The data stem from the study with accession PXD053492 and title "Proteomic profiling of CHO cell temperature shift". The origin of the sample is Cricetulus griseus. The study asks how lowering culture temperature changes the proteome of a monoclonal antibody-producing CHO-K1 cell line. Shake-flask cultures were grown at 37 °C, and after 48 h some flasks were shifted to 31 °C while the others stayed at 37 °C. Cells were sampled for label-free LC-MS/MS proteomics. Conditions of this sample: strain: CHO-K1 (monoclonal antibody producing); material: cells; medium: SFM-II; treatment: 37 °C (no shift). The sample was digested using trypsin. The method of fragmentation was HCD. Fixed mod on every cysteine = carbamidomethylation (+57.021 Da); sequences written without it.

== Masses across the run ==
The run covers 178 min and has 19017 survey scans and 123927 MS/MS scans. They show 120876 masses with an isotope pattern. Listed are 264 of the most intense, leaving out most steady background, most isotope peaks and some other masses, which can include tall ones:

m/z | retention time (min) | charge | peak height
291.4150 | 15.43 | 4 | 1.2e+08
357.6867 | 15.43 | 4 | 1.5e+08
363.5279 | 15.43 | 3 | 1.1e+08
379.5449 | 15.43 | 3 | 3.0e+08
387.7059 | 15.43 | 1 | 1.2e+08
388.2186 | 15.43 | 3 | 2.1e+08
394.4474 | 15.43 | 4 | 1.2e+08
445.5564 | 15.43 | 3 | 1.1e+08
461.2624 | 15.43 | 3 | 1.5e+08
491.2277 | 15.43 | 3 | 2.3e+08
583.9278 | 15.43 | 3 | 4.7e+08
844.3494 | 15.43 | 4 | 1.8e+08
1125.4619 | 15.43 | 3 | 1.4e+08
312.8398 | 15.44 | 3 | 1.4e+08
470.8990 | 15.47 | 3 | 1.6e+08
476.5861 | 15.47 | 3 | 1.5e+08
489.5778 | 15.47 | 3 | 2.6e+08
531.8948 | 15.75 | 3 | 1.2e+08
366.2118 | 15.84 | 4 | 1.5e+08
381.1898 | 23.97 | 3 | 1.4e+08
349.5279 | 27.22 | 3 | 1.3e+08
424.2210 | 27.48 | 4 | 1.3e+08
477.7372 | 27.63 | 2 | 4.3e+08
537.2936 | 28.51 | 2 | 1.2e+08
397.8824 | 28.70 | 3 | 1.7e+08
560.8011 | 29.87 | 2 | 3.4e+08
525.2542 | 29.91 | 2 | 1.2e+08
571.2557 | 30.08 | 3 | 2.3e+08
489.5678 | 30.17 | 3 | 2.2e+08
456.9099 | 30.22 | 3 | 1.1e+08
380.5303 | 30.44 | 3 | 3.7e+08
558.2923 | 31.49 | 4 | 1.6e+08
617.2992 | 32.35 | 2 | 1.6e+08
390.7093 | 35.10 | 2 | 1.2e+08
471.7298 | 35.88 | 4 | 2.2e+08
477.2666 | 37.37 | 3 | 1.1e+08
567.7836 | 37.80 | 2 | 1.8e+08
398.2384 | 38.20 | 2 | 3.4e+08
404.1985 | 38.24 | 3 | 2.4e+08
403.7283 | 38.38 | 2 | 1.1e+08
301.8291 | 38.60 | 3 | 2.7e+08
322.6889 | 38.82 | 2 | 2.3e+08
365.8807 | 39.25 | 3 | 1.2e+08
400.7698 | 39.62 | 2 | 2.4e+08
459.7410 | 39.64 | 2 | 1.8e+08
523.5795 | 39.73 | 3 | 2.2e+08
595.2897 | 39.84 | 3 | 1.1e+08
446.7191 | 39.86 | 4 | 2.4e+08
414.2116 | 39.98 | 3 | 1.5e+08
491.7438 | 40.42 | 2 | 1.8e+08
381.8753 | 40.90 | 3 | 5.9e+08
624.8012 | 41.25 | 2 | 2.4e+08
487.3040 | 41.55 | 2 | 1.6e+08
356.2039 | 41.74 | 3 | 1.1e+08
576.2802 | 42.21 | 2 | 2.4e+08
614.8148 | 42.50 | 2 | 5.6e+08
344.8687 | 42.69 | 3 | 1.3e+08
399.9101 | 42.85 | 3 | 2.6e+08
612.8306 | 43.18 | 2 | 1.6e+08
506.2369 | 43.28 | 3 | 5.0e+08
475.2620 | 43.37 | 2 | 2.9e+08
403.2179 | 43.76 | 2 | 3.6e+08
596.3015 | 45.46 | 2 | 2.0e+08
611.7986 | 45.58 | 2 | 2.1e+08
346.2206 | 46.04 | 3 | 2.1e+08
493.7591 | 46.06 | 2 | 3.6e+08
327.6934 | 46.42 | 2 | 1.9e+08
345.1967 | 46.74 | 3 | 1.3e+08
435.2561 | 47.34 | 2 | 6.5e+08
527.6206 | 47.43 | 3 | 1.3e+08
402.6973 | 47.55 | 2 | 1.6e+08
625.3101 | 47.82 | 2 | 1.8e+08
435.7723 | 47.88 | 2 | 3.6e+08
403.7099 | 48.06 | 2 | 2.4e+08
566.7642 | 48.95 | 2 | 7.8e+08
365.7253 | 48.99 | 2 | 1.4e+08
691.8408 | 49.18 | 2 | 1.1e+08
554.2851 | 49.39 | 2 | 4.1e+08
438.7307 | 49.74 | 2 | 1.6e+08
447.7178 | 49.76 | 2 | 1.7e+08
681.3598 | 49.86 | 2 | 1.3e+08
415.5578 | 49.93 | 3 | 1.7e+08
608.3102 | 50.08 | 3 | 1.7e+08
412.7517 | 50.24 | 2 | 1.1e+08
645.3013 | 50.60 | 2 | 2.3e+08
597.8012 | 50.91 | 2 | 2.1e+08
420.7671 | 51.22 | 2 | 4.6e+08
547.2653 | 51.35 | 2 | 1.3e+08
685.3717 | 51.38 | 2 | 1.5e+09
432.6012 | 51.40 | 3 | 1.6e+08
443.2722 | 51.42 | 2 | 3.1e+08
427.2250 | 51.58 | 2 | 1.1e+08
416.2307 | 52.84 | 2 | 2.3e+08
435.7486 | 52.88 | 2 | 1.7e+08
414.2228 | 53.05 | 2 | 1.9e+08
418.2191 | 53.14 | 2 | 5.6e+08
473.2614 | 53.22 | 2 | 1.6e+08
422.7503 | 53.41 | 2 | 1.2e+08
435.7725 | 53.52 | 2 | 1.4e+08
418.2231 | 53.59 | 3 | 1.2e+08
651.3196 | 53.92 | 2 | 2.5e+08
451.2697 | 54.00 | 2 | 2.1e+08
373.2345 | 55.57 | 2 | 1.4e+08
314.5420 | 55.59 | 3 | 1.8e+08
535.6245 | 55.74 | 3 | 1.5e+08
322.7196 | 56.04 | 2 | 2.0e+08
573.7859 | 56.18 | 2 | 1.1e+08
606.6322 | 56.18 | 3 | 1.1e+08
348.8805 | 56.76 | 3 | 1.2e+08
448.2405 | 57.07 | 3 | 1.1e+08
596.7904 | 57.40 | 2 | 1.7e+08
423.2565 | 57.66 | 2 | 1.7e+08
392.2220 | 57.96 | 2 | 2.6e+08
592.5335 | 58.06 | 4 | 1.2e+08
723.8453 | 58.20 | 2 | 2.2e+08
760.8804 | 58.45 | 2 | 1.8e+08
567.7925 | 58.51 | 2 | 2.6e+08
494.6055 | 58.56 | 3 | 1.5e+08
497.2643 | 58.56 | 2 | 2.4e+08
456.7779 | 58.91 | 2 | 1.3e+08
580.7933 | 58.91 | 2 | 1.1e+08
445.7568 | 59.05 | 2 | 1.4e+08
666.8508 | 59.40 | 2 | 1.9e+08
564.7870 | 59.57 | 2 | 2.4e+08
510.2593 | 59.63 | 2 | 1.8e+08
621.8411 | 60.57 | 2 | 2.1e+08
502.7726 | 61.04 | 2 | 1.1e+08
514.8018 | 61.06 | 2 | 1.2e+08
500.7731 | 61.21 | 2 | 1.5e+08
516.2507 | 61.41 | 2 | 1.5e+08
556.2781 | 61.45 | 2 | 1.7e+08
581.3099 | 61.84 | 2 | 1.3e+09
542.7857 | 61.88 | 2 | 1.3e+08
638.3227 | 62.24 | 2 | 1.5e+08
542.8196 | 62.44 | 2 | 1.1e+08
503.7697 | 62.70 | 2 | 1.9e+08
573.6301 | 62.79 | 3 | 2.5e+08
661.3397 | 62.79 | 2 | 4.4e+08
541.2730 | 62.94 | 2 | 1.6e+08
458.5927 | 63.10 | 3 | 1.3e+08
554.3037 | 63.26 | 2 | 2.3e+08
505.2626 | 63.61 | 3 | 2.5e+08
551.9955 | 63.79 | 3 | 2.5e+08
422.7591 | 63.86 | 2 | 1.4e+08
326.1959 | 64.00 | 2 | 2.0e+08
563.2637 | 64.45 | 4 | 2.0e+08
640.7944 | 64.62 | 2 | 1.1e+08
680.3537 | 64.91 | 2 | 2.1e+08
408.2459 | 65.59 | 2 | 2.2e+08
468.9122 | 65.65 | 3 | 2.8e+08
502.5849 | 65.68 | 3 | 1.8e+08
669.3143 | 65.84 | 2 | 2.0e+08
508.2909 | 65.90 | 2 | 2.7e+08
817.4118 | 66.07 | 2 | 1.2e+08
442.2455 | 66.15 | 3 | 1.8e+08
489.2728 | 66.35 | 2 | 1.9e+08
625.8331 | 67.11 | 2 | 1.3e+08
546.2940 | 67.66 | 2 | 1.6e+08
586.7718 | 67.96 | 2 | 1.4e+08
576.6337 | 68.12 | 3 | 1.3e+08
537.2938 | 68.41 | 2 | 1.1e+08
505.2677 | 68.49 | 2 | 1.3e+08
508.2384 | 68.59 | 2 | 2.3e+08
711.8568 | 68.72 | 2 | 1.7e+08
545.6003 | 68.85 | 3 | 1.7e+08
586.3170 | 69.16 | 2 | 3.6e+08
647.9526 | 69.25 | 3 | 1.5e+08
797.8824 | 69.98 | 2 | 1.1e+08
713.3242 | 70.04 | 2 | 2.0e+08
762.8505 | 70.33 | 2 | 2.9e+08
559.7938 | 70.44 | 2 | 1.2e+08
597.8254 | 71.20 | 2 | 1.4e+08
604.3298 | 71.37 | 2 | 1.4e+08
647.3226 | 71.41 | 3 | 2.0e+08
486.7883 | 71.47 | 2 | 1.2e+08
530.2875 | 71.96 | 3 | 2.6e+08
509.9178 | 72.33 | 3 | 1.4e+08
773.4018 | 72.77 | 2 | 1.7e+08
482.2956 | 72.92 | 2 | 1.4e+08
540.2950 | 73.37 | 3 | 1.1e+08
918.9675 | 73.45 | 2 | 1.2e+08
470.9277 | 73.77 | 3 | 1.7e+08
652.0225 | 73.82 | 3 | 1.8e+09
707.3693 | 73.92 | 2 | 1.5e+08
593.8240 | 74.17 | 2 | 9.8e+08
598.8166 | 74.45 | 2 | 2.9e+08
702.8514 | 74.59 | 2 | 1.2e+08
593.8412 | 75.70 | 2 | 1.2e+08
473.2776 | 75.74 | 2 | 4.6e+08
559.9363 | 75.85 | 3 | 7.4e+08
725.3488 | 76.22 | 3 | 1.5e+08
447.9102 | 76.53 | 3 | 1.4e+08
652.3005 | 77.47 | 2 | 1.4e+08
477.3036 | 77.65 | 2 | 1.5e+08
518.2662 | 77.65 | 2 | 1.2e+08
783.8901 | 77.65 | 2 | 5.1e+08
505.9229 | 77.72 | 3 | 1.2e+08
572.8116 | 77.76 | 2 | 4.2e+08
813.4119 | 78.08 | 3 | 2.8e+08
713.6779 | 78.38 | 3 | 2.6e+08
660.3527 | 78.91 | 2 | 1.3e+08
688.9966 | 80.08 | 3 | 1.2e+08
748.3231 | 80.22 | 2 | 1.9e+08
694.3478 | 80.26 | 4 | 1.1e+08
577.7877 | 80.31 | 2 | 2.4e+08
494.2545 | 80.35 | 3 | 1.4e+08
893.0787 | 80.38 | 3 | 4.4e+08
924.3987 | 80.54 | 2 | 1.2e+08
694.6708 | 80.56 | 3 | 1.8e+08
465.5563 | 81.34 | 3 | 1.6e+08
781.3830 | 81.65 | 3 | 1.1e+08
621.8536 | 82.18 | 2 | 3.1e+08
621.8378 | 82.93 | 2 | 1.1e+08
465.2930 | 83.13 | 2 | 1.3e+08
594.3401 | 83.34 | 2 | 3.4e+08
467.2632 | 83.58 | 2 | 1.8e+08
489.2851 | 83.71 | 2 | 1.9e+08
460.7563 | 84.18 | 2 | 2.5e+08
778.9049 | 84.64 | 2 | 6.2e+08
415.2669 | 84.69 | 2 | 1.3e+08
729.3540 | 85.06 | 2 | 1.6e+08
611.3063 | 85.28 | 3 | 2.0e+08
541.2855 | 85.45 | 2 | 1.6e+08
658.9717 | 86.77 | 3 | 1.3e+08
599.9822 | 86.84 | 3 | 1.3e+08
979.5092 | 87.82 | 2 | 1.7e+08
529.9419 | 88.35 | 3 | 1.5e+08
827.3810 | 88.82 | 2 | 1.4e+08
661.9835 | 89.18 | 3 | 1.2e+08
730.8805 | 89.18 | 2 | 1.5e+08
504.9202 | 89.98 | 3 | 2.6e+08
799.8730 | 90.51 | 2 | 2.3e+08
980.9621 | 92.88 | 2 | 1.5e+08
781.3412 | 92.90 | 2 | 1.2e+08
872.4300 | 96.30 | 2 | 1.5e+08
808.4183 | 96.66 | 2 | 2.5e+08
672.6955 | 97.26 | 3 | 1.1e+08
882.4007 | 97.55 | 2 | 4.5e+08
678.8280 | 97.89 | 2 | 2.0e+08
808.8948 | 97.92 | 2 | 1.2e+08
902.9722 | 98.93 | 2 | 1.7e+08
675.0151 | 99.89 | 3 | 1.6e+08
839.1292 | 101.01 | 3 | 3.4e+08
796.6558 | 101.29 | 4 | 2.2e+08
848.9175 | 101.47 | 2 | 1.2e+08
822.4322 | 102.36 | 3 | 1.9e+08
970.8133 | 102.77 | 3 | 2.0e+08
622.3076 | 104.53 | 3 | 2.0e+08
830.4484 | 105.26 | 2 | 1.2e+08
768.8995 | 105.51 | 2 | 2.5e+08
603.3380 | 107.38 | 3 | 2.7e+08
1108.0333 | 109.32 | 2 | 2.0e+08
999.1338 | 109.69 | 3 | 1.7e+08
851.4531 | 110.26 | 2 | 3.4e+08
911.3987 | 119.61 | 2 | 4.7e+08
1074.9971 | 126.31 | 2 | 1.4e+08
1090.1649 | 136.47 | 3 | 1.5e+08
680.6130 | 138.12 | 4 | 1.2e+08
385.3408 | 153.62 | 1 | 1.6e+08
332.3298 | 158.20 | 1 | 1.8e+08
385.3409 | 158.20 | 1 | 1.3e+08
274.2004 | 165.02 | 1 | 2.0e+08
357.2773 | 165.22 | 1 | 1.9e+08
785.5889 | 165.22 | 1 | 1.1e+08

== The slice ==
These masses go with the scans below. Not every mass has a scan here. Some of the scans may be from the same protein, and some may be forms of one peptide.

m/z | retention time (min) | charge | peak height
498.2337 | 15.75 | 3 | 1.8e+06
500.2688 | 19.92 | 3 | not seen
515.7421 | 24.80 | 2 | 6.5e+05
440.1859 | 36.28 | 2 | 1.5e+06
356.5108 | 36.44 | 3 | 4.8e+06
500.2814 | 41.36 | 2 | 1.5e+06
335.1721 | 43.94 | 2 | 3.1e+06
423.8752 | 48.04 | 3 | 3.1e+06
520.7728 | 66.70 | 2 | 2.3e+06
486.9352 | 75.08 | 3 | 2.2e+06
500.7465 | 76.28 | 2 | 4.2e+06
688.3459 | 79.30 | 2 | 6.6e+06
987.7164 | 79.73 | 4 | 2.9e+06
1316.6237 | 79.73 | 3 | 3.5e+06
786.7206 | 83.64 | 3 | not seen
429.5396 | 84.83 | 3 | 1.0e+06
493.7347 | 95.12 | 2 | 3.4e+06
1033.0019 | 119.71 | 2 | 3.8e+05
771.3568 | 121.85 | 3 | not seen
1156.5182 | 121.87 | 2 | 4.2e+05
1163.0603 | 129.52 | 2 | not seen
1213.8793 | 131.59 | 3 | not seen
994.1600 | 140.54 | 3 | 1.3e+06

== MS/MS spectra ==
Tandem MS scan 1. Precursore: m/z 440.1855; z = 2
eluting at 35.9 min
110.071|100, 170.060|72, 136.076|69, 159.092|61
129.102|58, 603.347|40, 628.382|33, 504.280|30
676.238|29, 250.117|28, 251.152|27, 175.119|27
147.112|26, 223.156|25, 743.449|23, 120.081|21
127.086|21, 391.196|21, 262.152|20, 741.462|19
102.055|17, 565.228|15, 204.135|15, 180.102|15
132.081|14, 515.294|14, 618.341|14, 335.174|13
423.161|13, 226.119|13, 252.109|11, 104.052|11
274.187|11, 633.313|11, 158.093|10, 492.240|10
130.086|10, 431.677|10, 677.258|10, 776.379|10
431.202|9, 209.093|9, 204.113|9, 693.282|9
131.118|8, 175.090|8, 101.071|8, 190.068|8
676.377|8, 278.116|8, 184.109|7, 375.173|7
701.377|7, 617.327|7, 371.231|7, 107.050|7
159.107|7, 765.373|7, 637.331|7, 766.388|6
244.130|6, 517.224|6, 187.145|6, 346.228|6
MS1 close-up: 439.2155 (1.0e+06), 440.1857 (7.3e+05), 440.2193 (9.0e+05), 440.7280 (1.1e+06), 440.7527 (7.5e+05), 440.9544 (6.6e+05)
Possible identities:
1. WQDDMGK	very high, 98%
Peaks accounted for: 147.112 y1; 204.135 y2; 335.174 y3; 565.228 y5; 693.282 y6; 676.238 b5; 129.102 y1-H2O; 130.086 y1-NH3; 431.677 precursor-NH3(2+); 101.071 Q immonium; 104.052 M immonium; 159.092 W immonium

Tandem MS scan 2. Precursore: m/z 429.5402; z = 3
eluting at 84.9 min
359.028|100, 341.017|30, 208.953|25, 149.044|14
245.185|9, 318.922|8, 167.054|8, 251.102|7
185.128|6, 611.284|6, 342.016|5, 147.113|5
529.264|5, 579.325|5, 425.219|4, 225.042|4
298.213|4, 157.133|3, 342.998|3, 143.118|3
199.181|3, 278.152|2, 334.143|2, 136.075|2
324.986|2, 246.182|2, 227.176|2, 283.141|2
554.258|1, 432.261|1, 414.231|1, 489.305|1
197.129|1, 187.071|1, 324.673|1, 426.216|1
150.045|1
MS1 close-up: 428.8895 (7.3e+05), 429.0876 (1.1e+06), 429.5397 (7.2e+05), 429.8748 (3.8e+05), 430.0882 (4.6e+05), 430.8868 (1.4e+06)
Possible identities:
1. DGKLDFGEFMK	high, 90%
Peaks accounted for: 147.113 y1; 278.152 y2; 425.219 y3; 554.258 y4; 611.284 y5; 414.231 b4; 529.264 b5; 283.141 b3-H2O

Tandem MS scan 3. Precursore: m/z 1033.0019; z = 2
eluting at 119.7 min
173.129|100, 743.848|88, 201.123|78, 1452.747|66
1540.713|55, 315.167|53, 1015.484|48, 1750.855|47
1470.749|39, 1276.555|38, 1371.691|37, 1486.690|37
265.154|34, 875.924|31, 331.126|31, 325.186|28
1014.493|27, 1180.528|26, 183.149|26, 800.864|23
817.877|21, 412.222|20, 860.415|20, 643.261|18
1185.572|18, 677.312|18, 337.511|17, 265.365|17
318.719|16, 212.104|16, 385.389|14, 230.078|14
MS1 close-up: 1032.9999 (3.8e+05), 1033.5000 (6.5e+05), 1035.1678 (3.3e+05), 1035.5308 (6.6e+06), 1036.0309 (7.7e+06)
Possible identities:
1. SINPLGGFVHYGEVTNDFV	high, 90%
Peaks accounted for: 265.154 y2; 1180.528 y10; 1540.713 y14; 1750.855 y16; 875.924 y16(2+); 201.123 b2; 315.167 b3; 412.222 b4; 1371.691 b13; 1470.749 b14; 677.312 y6-NH3; 1452.747 b14-H2O; 173.129 a2; 212.104 int(NP); 230.078 int(ND); 325.186 int(INP); 331.126 int(TND)

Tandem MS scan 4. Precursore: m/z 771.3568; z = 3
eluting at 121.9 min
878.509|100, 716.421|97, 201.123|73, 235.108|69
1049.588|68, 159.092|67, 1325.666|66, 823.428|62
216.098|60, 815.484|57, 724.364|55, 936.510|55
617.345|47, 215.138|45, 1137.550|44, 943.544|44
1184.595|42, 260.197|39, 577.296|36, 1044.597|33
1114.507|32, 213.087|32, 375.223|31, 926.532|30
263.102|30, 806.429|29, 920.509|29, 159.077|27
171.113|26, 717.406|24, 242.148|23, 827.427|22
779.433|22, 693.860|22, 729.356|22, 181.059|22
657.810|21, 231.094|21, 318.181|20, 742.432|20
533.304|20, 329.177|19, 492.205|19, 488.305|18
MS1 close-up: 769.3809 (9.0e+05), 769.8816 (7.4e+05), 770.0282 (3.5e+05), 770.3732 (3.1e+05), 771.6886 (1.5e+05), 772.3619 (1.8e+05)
Possible identities:
1. DFNDSSQDPDFTQVVELDLK	high, 90%
Peaks accounted for: 260.197 y2; 375.223 y3; 488.305 y4; 617.345 y5; 716.421 y6; 815.484 y7; 943.544 y8; 1044.597 y9; 263.102 b2; 693.860 y12-NH3(2+); 235.108 a2; 492.205 int(DFTQ)

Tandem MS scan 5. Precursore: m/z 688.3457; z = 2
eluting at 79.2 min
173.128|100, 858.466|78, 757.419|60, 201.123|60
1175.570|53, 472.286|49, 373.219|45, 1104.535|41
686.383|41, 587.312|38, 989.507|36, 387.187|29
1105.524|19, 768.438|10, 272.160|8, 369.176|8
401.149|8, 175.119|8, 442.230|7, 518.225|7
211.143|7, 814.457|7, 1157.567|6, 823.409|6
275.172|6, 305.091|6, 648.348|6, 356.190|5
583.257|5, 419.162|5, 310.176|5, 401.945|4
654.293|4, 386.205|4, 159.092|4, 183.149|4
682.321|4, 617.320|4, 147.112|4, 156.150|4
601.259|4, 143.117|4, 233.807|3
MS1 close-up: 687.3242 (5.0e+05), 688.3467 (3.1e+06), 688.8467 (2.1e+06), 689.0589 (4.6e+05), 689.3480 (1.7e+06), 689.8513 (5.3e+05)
Possible identities:
1. SLADMTAVDVPTR	very high, 99%
Peaks accounted for: 175.119 y1; 373.219 y3; 472.286 y4; 587.312 y5; 686.383 y6; 757.419 y7; 858.466 y8; 989.507 y9; 1104.535 y10; 1175.570 y11; 201.123 b2; 272.160 b3; 387.187 b4; 518.225 b5; 356.190 y3-NH3; 1157.567 y11-H2O; 369.176 b4-H2O; 601.259 b6-H2O; 173.128 a2; 419.162 int(ADMT)

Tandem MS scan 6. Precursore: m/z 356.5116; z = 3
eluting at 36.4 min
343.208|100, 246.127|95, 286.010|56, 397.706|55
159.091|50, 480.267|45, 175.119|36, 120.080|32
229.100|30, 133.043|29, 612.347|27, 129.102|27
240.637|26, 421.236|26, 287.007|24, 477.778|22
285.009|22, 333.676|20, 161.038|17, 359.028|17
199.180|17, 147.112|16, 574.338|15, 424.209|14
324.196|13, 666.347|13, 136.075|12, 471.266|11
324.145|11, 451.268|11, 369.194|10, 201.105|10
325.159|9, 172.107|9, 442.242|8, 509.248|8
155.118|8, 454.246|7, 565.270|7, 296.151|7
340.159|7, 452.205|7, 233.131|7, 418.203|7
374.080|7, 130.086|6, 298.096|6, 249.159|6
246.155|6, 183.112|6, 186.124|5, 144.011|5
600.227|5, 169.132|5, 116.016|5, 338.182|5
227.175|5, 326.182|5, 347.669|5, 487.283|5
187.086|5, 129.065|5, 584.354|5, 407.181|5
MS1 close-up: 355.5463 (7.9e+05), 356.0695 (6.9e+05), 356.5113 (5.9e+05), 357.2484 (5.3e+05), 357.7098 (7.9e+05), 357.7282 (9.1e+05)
Possible identities:
1. CIGAWHPAR	very high, 99%
Peaks accounted for: 175.119 y1; 246.155 y2; 343.208 y3; 172.107 y3(2+); 480.267 y4; 240.637 y4(2+); 666.347 y5; 333.676 y5(2+); 369.194 y6(2+); 397.706 y7(2+); 454.246 y8(2+); 326.182 y3-NH3; 133.043 a1; 246.127 a2; 129.065 int(GA); 296.151 int(WH-CO); 324.145 int(WH); 452.205 int(GAWH); 159.091 W immonium

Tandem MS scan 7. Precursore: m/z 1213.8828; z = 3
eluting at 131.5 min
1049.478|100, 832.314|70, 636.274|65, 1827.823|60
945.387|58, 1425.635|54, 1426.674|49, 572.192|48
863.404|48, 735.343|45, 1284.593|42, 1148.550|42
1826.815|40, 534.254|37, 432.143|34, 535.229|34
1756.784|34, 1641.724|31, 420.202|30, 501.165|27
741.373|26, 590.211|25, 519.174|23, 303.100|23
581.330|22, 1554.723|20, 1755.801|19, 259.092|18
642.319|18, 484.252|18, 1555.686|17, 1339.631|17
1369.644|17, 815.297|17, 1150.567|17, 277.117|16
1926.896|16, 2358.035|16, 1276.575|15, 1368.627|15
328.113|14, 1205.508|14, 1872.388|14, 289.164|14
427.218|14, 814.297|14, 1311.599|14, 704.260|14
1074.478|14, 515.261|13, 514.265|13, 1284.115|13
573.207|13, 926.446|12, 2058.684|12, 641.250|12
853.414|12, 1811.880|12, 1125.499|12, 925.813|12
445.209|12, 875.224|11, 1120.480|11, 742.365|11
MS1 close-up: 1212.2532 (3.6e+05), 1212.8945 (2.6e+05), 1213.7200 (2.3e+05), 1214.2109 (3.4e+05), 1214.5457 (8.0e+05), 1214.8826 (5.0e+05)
Possible identities:
1. (+42.01)-MEESANQLQPLSESQVANSEGGYVWQVTDMNR	very high, 99%
Peaks accounted for: 289.164 y2; 420.202 y3; 535.229 y4; 636.274 y5; 735.343 y6; 863.404 y7; 1049.478 y8; 1148.550 y9; 1311.599 y10; 1368.627 y11; 1425.635 y12; 1554.723 y13; 1641.724 y14; 1755.801 y15; 1826.815 y16; 1284.115 y23(2+); 303.100 b2; 432.143 b3; 519.174 b4; 590.211 b5; 704.260 b6; 832.314 b7; 945.387 b8; 1339.631 y24-NH3(2+); 501.165 b4-H2O; 572.192 b5-H2O; 814.297 b7-H2O; 815.297 b7-NH3; 259.092 int(EE); 427.218 int(PLSE); 484.252 int(NQLQ); 515.261 int(WQVT); 1827.823 y16 iso1

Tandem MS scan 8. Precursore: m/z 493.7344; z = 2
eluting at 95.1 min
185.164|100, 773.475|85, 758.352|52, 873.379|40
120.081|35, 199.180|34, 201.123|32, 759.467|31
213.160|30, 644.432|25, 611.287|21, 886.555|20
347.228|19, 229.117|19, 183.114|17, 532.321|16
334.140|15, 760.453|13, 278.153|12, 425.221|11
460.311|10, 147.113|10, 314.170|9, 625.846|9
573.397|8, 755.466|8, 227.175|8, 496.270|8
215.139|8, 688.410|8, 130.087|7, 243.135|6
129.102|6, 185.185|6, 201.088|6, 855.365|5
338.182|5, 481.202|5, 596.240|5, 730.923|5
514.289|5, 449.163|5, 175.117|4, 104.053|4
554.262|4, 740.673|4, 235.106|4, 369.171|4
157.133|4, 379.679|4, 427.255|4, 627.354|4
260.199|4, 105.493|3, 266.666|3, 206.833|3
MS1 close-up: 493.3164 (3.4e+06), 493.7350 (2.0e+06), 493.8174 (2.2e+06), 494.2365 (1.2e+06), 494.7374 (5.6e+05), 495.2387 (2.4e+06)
Against scan 2, the neutral mass is about 300.14 Da lighter. Recurring here: scan 2's y1, y2, y3, y4 and y5. Shifted by that mass: that scan's b5 to 229.117 (b2 here).
Possible identities:
1. LDFGEFMK	very high, 99%
Peaks accounted for: 147.113 y1; 278.153 y2; 425.221 y3; 554.262 y4; 611.287 y5; 758.352 y6; 379.679 y6(2+); 873.379 y7; 229.117 b2; 129.102 y1-H2O; 130.087 y1-NH3; 855.365 y7-H2O; 201.123 a2; 334.140 int(FGE); 449.163 int(DFGE); 104.053 M immonium; 120.081 F immonium
Likely co-fragmented peptide: VLEALLSLK (2+), giving 213.160 b2; 347.228 y3; 460.311 y4; 573.397 y5; 644.432 y6; 773.475 y7; 886.555 y8

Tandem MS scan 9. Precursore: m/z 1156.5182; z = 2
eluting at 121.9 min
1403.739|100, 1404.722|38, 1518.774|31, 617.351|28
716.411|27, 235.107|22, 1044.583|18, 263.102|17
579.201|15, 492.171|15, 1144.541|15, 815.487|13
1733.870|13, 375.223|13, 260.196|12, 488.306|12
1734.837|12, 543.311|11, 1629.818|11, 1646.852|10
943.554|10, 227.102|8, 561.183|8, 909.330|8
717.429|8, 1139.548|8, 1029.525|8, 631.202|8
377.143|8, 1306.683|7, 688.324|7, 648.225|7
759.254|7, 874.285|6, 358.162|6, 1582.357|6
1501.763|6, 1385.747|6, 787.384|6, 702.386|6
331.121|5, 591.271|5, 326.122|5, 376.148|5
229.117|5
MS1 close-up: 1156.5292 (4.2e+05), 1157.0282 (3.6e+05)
Same neutral mass as scan 4, at another charge and at about the same time. Recurring here: that scan's y2, y3, y4, y5, y6, y7, y8 and y9.
Possible identities:
1. DFNDSSQDPDFTQVVELDLK	high, 90%
Peaks accounted for: 260.196 y2; 375.223 y3; 488.306 y4; 617.351 y5; 716.411 y6; 815.487 y7; 943.554 y8; 1044.583 y9; 1306.683 y11; 1403.739 y12; 702.386 y12(2+); 1518.774 y13; 1646.852 y14; 1733.870 y15; 263.102 b2; 377.143 b3; 492.171 b4; 579.201 b5; 909.330 b8; 1385.747 y12-H2O; 1501.763 y13-NH3; 1629.818 y14-NH3; 561.183 b5-H2O; 648.225 b6-H2O; 235.107 a2; 229.117 int(VE); 331.121 int(SQD); 358.162 int(ELD); 688.324 int(PDFTQV)

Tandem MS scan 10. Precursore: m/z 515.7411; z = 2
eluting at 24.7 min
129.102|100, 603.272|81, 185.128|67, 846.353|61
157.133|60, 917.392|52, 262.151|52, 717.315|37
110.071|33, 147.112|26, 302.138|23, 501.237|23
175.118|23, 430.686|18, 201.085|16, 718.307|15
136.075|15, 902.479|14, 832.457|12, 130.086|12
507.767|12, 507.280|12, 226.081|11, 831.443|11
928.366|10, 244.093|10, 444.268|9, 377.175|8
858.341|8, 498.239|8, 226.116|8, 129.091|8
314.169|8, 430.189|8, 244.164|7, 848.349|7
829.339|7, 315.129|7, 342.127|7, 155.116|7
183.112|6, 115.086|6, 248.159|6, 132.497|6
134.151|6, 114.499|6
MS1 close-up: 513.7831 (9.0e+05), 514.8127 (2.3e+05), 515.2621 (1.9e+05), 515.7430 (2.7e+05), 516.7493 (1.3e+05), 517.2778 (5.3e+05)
Possible identities:
1. IAENPEDSR	very high, 99%
Peaks accounted for: 175.118 y1; 262.151 y2; 377.175 y3; 603.272 y5; 302.138 y5(2+); 717.315 y6; 846.353 y7; 917.392 y8; 185.128 b2; 314.169 b3; 829.339 y7-NH3; 157.133 a2; 201.085 int(AE); 226.081 int(EN-H2O); 244.093 int(EN); 315.129 int(AEN); 342.127 int(PED)

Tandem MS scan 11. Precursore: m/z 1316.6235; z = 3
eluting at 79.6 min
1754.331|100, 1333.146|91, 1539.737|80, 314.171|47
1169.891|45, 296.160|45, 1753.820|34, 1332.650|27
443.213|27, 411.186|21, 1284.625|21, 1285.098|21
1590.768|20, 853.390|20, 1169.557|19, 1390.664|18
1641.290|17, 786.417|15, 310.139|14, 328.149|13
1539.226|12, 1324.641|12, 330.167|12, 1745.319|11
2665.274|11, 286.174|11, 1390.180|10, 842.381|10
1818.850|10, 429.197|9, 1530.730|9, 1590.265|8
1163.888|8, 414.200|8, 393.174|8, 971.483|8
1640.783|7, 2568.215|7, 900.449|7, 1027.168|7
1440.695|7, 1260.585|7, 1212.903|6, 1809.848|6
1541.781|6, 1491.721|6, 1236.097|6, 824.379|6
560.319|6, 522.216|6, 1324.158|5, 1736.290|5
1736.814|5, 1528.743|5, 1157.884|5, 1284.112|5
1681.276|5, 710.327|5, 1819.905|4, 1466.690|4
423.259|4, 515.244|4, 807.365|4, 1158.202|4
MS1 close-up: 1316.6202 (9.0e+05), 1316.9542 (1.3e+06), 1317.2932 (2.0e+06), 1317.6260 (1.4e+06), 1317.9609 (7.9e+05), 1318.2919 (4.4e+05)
Possible identities:
1. (+42.01)-ATVEPETTPTTNPPPVEEEKTESNQEVANPEHYIK	high, 90%
Peaks accounted for: 423.259 y3; 560.319 y4; 786.417 y6; 900.449 y7; 971.483 y8; 1528.743 y13; 1284.112 y22(2+); 1332.650 y23(2+); 1539.226 y27(2+); 314.171 b3; 443.213 b4; 1640.783 y14-NH3; 1530.730 y27-NH3(2+); 296.160 b3-H2O; 853.390 b8-H2O; 1754.331 b32-H2O(2+); 286.174 a3; 310.139 int(PET-H2O); 328.149 int(PET); 330.167 int(TVE); 414.200 int(PTTN); 429.197 int(PETT)

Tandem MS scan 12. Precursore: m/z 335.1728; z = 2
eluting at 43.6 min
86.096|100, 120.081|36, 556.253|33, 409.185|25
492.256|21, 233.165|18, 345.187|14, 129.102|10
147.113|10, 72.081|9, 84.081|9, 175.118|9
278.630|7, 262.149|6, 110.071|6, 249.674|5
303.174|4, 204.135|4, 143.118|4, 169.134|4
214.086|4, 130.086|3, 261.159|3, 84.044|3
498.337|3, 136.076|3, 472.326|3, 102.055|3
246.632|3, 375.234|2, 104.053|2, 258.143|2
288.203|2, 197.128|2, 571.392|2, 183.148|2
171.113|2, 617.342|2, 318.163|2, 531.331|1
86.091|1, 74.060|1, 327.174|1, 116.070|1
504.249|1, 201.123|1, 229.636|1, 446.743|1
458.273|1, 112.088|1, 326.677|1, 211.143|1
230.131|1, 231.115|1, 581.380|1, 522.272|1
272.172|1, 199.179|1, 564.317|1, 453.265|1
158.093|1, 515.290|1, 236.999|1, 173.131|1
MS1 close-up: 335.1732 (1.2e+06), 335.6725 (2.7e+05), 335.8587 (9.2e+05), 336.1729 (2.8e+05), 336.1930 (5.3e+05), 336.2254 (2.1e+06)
Possible identities: not identified

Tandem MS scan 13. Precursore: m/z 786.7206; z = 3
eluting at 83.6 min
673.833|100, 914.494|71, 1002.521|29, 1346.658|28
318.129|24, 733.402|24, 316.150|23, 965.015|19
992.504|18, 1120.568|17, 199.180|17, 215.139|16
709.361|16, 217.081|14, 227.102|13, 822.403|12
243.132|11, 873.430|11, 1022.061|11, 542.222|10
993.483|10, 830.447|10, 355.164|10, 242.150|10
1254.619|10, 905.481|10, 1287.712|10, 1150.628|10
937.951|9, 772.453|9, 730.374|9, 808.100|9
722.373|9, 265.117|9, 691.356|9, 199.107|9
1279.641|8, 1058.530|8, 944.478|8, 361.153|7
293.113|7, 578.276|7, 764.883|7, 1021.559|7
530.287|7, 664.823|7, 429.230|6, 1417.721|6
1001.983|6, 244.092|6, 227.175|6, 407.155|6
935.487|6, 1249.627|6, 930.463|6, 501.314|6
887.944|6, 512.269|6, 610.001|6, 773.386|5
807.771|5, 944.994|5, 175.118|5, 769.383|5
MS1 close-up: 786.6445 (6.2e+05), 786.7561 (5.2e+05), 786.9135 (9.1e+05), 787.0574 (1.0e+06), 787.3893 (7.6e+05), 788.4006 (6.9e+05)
Possible identities:
1. ELLQEAEVMKEQADQLNNQK	high, 90%
Peaks accounted for: 930.463 y8; 1058.530 y9; 773.386 y13(2+); 873.430 y15(2+); 937.951 y16(2+); 1001.983 y17(2+); 243.132 b2; 764.883 y13-NH3(2+); 993.483 y17-NH3(2+); 215.139 a2
Likely co-fragmented peptide: ILPEQGLMLTGSADK (2+), giving 227.175 b2; 578.276 y6; 822.403 y8; 935.487 y9; 992.504 y10; 1120.568 y11; 1346.658 y13

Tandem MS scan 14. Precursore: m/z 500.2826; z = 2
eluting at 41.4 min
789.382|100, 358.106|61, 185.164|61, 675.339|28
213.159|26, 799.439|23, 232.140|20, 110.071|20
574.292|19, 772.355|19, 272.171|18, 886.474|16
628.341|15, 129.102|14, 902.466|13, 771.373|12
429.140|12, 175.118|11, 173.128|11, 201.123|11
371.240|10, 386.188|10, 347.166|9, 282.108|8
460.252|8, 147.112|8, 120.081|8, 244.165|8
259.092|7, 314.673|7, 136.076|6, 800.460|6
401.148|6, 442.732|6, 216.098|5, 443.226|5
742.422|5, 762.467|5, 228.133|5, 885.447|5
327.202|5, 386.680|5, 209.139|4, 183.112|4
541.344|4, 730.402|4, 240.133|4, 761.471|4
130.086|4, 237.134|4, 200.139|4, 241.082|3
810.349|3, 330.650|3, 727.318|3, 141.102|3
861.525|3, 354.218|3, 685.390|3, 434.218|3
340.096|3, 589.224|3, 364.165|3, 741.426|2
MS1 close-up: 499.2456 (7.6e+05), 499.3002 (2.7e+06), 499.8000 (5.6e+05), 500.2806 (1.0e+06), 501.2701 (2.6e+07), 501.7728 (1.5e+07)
Possible identities:
1. LSGGGSGIPVR	high, 90%
Peaks accounted for: 175.118 y1; 371.240 y3; 541.344 y5; 742.422 y8; 799.439 y9; 886.474 y10; 201.123 b2; 183.112 b2-H2O; 240.133 b3-H2O; 173.128 a2

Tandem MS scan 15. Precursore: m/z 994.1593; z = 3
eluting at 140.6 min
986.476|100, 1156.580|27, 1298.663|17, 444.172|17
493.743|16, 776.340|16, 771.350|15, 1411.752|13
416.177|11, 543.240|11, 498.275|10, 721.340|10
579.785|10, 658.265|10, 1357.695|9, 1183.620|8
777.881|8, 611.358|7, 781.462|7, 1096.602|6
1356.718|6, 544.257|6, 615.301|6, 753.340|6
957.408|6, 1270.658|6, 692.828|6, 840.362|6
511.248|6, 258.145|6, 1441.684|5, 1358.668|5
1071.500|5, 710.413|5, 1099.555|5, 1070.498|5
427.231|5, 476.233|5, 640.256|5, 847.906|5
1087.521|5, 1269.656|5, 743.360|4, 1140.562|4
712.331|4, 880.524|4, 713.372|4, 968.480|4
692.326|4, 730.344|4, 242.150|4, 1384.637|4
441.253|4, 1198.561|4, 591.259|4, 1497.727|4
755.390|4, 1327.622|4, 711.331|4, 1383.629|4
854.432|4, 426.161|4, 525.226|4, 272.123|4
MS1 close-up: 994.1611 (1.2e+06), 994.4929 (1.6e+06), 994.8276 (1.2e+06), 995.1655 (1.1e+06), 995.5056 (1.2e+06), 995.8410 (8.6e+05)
Possible identities:
1. N(+0.98)GDGVVDIGELQQGLQSLGIPLGQDAEEK	very high, 98%
Peaks accounted for: 476.233 y4; 591.259 y5; 776.340 y7; 986.476 y9; 493.743 y9(2+); 1099.555 y10; 1156.580 y11; 1269.656 y12; 444.172 b5; 543.240 b6; 658.265 b7; 771.350 b8; 957.408 b10; 1070.498 b11; 1198.561 b12; 1383.629 b14; 258.145 y2-H2O; 426.161 b5-H2O; 525.226 b6-H2O; 640.256 b7-H2O; 753.340 b8-H2O; 416.177 a5; 743.360 a8; 242.150 int(LQ); 272.123 int(DGV); 427.231 int(LQQG); 511.248 int(PLGQD); 1071.500 b11 iso1; 1270.658 y12 iso1; 1384.637 b14 iso1

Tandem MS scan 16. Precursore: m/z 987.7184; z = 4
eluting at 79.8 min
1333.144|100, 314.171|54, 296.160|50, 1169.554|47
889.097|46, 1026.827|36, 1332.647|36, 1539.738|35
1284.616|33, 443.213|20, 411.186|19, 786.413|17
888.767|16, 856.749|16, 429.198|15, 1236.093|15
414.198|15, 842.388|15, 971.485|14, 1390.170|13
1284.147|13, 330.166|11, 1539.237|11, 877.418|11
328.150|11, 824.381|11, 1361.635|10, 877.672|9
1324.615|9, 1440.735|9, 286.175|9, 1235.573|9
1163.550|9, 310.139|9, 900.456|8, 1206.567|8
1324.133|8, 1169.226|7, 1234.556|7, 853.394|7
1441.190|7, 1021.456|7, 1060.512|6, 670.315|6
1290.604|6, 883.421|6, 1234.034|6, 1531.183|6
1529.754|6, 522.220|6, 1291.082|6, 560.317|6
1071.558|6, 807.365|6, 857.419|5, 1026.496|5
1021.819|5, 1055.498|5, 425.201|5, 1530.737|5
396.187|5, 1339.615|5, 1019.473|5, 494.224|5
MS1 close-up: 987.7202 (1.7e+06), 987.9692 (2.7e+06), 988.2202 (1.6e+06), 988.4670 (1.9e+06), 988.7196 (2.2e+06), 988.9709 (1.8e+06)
The same neutral mass as scan 11, at another charge and at about the same time. Shared peaks include scan 11's b3, b4, y4, y6, y7, y8, y23(2+) and y27(2+).
Possible identities:
1. (+42.01)-ATVEPETTPTTNPPPVEEEKTESNQEVANPEHYIK	high, 90%
Peaks accounted for: 560.317 y4; 786.413 y6; 900.456 y7; 971.485 y8; 1235.573 y21(2+); 1332.647 y23(2+); 888.767 y23(3+); 1539.237 y27(2+); 1026.496 y27(3+); 1169.226 y31(3+); 314.171 b3; 443.213 b4; 883.421 y7-NH3; 1324.133 y23-NH3(2+); 1530.737 y27-NH3(2+); 296.160 b3-H2O; 425.201 b4-H2O; 853.394 b8-H2O; 286.175 a3; 310.139 int(PET-H2O); 328.150 int(PET); 330.166 int(TVE); 414.198 int(PTTN); 429.198 int(PETT); 889.097 y23(3+) iso1; 1333.144 y23(2+) iso1; 1539.738 y27(2+) iso1

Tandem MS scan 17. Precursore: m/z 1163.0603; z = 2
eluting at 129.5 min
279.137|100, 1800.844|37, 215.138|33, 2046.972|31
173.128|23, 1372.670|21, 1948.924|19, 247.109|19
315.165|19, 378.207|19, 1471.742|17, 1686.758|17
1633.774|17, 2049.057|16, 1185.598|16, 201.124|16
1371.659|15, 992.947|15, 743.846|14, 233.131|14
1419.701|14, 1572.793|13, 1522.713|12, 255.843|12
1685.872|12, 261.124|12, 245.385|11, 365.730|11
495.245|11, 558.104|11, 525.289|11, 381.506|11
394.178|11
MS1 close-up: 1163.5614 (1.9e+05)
Possible identities:
1. SINPLGGFVHYGEVTNDFVM(+15.99)L	high, 90%
Peaks accounted for: 279.137 y2; 378.207 y3; 1686.758 y14; 201.124 b2; 315.165 b3; 1185.598 b11; 1371.659 b13; 1800.844 b17; 2046.972 b19; 215.138 y2-CH4SO; 261.124 y2-H2O; 1522.713 y13-NH3; 173.128 a2; 247.109 int(VM(+15.99)); 394.178 int(FVM(+15.99)); 1372.670 b13 iso1

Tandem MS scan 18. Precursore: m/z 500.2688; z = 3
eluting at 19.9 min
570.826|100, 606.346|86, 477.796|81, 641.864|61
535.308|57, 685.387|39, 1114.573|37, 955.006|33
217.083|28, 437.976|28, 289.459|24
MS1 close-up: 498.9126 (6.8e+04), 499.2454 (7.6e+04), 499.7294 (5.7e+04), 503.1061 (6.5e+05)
Possible identities:
1. ESAAADTRPTVRPK	high, 90%
Peaks accounted for: 477.796 y8(2+); 535.308 y9(2+); 570.826 y10(2+); 606.346 y11(2+); 641.864 y12(2+); 685.387 y13(2+); 217.083 b2

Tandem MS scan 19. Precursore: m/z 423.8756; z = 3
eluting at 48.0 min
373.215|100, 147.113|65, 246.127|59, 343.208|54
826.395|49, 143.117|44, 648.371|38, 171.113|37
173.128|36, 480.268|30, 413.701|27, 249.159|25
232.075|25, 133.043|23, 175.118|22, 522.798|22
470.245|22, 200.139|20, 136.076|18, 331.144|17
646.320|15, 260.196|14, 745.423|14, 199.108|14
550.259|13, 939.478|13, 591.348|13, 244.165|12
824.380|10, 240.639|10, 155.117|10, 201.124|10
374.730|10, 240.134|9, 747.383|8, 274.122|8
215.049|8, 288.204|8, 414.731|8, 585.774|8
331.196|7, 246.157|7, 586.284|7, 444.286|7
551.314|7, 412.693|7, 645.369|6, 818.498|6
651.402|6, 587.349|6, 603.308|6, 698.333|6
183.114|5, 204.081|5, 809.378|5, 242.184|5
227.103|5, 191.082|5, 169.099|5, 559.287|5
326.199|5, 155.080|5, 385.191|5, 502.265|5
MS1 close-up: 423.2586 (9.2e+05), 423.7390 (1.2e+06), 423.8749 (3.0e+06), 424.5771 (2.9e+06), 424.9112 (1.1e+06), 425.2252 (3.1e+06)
Relative to scan 6, this peptide measures about 202.09 Da heavier. Shared peaks include that scan's y1, y2, y3, y4 and y4(2+). Shifted by that mass, divided by the ion's charge: scan 6's y6(2+) to 470.245 (y8(2+) here).
Possible identities:
1. VACIGAW(+31.99)HPAR	high, 90%
Peaks accounted for: 175.118 y1; 246.157 y2; 343.208 y3; 480.268 y4; 240.639 y4(2+); 698.333 y5; 385.191 y6(2+); 826.395 y7; 413.701 y7(2+); 939.478 y8; 470.245 y8(2+); 550.259 y9(2+); 585.774 y10(2+); 171.113 b2; 331.144 b3; 143.117 a2; 133.043 C(cam) immonium

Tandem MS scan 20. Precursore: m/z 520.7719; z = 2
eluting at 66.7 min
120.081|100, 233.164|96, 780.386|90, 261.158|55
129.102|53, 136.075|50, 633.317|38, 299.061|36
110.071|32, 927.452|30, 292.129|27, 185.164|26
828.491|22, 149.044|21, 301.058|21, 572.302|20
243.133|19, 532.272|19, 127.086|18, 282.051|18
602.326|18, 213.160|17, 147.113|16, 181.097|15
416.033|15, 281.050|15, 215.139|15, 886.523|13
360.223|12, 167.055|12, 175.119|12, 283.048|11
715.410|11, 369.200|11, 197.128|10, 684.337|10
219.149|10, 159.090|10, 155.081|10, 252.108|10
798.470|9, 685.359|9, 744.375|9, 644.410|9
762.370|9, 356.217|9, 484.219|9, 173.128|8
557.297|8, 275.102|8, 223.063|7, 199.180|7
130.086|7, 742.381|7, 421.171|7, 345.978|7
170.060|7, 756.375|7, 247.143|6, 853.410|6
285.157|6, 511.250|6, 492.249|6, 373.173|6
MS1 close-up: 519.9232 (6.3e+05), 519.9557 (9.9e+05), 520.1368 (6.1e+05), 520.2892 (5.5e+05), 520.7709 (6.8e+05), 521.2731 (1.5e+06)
Possible identities:
1. IFFTGDVNK	very high, 99%
Peaks accounted for: 147.113 y1; 360.223 y3; 532.272 y5; 633.317 y6; 927.452 y8; 261.158 b2; 780.386 b7; 129.102 y1-H2O; 130.086 y1-NH3; 762.370 b7-H2O; 233.164 a2; 421.171 int(FTGD); 120.081 F immonium

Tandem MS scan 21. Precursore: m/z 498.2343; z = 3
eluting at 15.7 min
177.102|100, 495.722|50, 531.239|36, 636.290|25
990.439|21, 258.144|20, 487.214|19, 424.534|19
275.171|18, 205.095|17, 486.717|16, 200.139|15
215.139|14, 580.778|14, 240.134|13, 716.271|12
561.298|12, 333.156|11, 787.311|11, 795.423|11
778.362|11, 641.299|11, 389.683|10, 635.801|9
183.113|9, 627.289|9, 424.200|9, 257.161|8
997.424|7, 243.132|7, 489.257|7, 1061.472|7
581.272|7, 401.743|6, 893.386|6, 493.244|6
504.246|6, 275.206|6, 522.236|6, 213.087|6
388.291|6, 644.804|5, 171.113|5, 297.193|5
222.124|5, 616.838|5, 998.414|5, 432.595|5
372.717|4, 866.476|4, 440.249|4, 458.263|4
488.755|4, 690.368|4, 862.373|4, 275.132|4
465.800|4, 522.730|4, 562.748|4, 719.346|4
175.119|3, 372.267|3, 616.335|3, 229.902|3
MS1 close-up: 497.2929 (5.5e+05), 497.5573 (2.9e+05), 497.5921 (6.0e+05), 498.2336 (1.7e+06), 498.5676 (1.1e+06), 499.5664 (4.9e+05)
Possible identities:
1. GFQVAPDHHNDQK	very high, 99%
Peaks accounted for: 275.171 y2; 504.246 y4; 641.299 y5; 778.362 y6; 389.683 y6(2+); 893.386 y7; 990.439 y8; 495.722 y8(2+); 1061.472 y9; 531.239 y9(2+); 580.778 y10(2+); 644.804 y11(2+); 205.095 b2; 333.156 b3; 257.161 y2-H2O; 258.144 y2-NH3; 487.214 y4-NH3; 522.236 y9-H2O(2+); 522.730 y9-NH3(2+); 635.801 y11-H2O(2+); 636.290 y11-NH3(2+); 486.717 b9-NH3(2+); 177.102 a2; 171.113 int(VA); 213.087 int(PD); 716.271 int(PDHHND)

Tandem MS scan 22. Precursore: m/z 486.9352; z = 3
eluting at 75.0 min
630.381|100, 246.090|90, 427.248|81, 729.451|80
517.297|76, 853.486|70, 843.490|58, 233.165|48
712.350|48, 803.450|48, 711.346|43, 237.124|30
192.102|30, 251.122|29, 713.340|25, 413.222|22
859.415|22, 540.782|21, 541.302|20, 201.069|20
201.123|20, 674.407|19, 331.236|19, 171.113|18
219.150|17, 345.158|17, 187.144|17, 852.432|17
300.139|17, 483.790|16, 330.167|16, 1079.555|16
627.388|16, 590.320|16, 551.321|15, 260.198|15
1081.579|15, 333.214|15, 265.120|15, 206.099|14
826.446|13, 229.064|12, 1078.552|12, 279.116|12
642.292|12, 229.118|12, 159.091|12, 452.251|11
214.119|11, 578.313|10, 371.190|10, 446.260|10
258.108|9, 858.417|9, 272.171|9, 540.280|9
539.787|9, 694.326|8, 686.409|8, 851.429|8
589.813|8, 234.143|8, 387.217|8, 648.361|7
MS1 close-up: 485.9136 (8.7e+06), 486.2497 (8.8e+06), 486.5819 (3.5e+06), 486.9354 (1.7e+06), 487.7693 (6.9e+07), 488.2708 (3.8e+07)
Possible identities:
1. YTIDIPENLKPR	very high, 99%
Peaks accounted for: 272.171 y2; 627.388 y5; 853.486 y7; 427.248 y7(2+); 483.790 y8(2+); 1081.579 y9; 541.302 y9(2+); 648.361 y11(2+); 265.120 b2; 237.124 a2
Likely co-fragmented peptide: MNVLADALK (2+), giving 246.090 b2; 260.198 y2; 331.236 y3; 345.158 b3; 446.260 y4; 517.297 y5; 630.381 y6; 729.451 y7; 843.490 y8

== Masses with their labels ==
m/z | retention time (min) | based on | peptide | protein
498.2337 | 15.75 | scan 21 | GFQVAPDHHNDQK | Cytoplasmic aconitate hydratase (A0A061IHU7)
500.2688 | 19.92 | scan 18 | ESAAADTRPTVRPK | Ndufs3
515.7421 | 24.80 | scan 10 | IAENPEDSR | Mrps15
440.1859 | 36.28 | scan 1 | WQDDMGK | Rpl3
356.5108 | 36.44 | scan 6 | CIGAWHPAR | Rpl3
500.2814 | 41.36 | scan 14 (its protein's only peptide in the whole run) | LSGGGSGIPVR | Naglu (rests on one peptide)
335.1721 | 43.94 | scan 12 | unknown | -
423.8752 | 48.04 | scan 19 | VACIGAW(+31.99)HPAR | Rpl3
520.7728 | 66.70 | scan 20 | IFFTGDVNK | Slc25a24
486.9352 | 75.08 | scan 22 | YTIDIPENLKPR | Cytoplasmic aconitate hydratase (A0A061IHU7)
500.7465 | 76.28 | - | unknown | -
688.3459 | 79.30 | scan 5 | SLADMTAVDVPTR | Ndufs3
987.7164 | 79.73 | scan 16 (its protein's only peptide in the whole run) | (+42.01)-ATVEPETTPTTNPPPVEEEKTESNQEVANPEHYIK | Uncharacterized protein (A0A8C2LAQ7) (rests on one peptide)
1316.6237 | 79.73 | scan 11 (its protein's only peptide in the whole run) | (+42.01)-ATVEPETTPTTNPPPVEEEKTESNQEVANPEHYIK | Uncharacterized protein (A0A8C2LAQ7) (rests on one peptide)
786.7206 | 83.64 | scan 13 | ELLQEAEVMKEQADQLNNQK | Melanoma inhibitory activity protein 2 (A0A9J7JU02)
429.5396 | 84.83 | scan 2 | DGKLDFGEFMK | Slc25a24
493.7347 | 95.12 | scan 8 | LDFGEFMK | Slc25a24
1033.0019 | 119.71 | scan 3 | SINPLGGFVHYGEVTNDFV | Rpl3
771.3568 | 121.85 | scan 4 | DFNDSSQDPDFTQVVELDLK | Cytoplasmic aconitate hydratase (A0A061IHU7)
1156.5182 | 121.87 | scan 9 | DFNDSSQDPDFTQVVELDLK | Cytoplasmic aconitate hydratase (A0A061IHU7)
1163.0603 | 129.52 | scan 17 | SINPLGGFVHYGEVTNDFVM(+15.99)L | Rpl3
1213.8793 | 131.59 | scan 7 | (+42.01)-MEESANQLQPLSESQVANSEGGYVWQVTDMNR | Ro60
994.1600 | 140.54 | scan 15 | N(+0.98)GDGVVDIGELQQGLQSLGIPLGQDAEEK | Slc25a24

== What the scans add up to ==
- Scans 1, 3, 6, 17 and 19: 5 peptides of Large ribosomal subunit protein uL3 (Rpl3, A0A8C2MUL9). These scans cover residues 138-144, 252-262 and 314-334 of its 404 residues.
- Scans 2, 8, 15 and 20: 4 peptides of Mitochondrial adenyl nucleotide antiporter SLC25A24 (Slc25a24, A0A8C2MCZ0). These scans cover residues 34-82 of its 475 residues.
- Scans 4, 9, 21 and 22: 3 peptides of Cytoplasmic aconitate hydratase (H671_2g6033, A0A061IHU7). These scans cover residues 372-391, 428-440 and 862-873 of its 916 residues.
- Scans 5 and 18: 2 peptides of NADH dehydrogenase [ubiquinone] iron-sulfur protein 3, mitochondrial (Ndufs3, G3GYL3). These scans cover residues 36-49 and 109-121 of its 263 residues.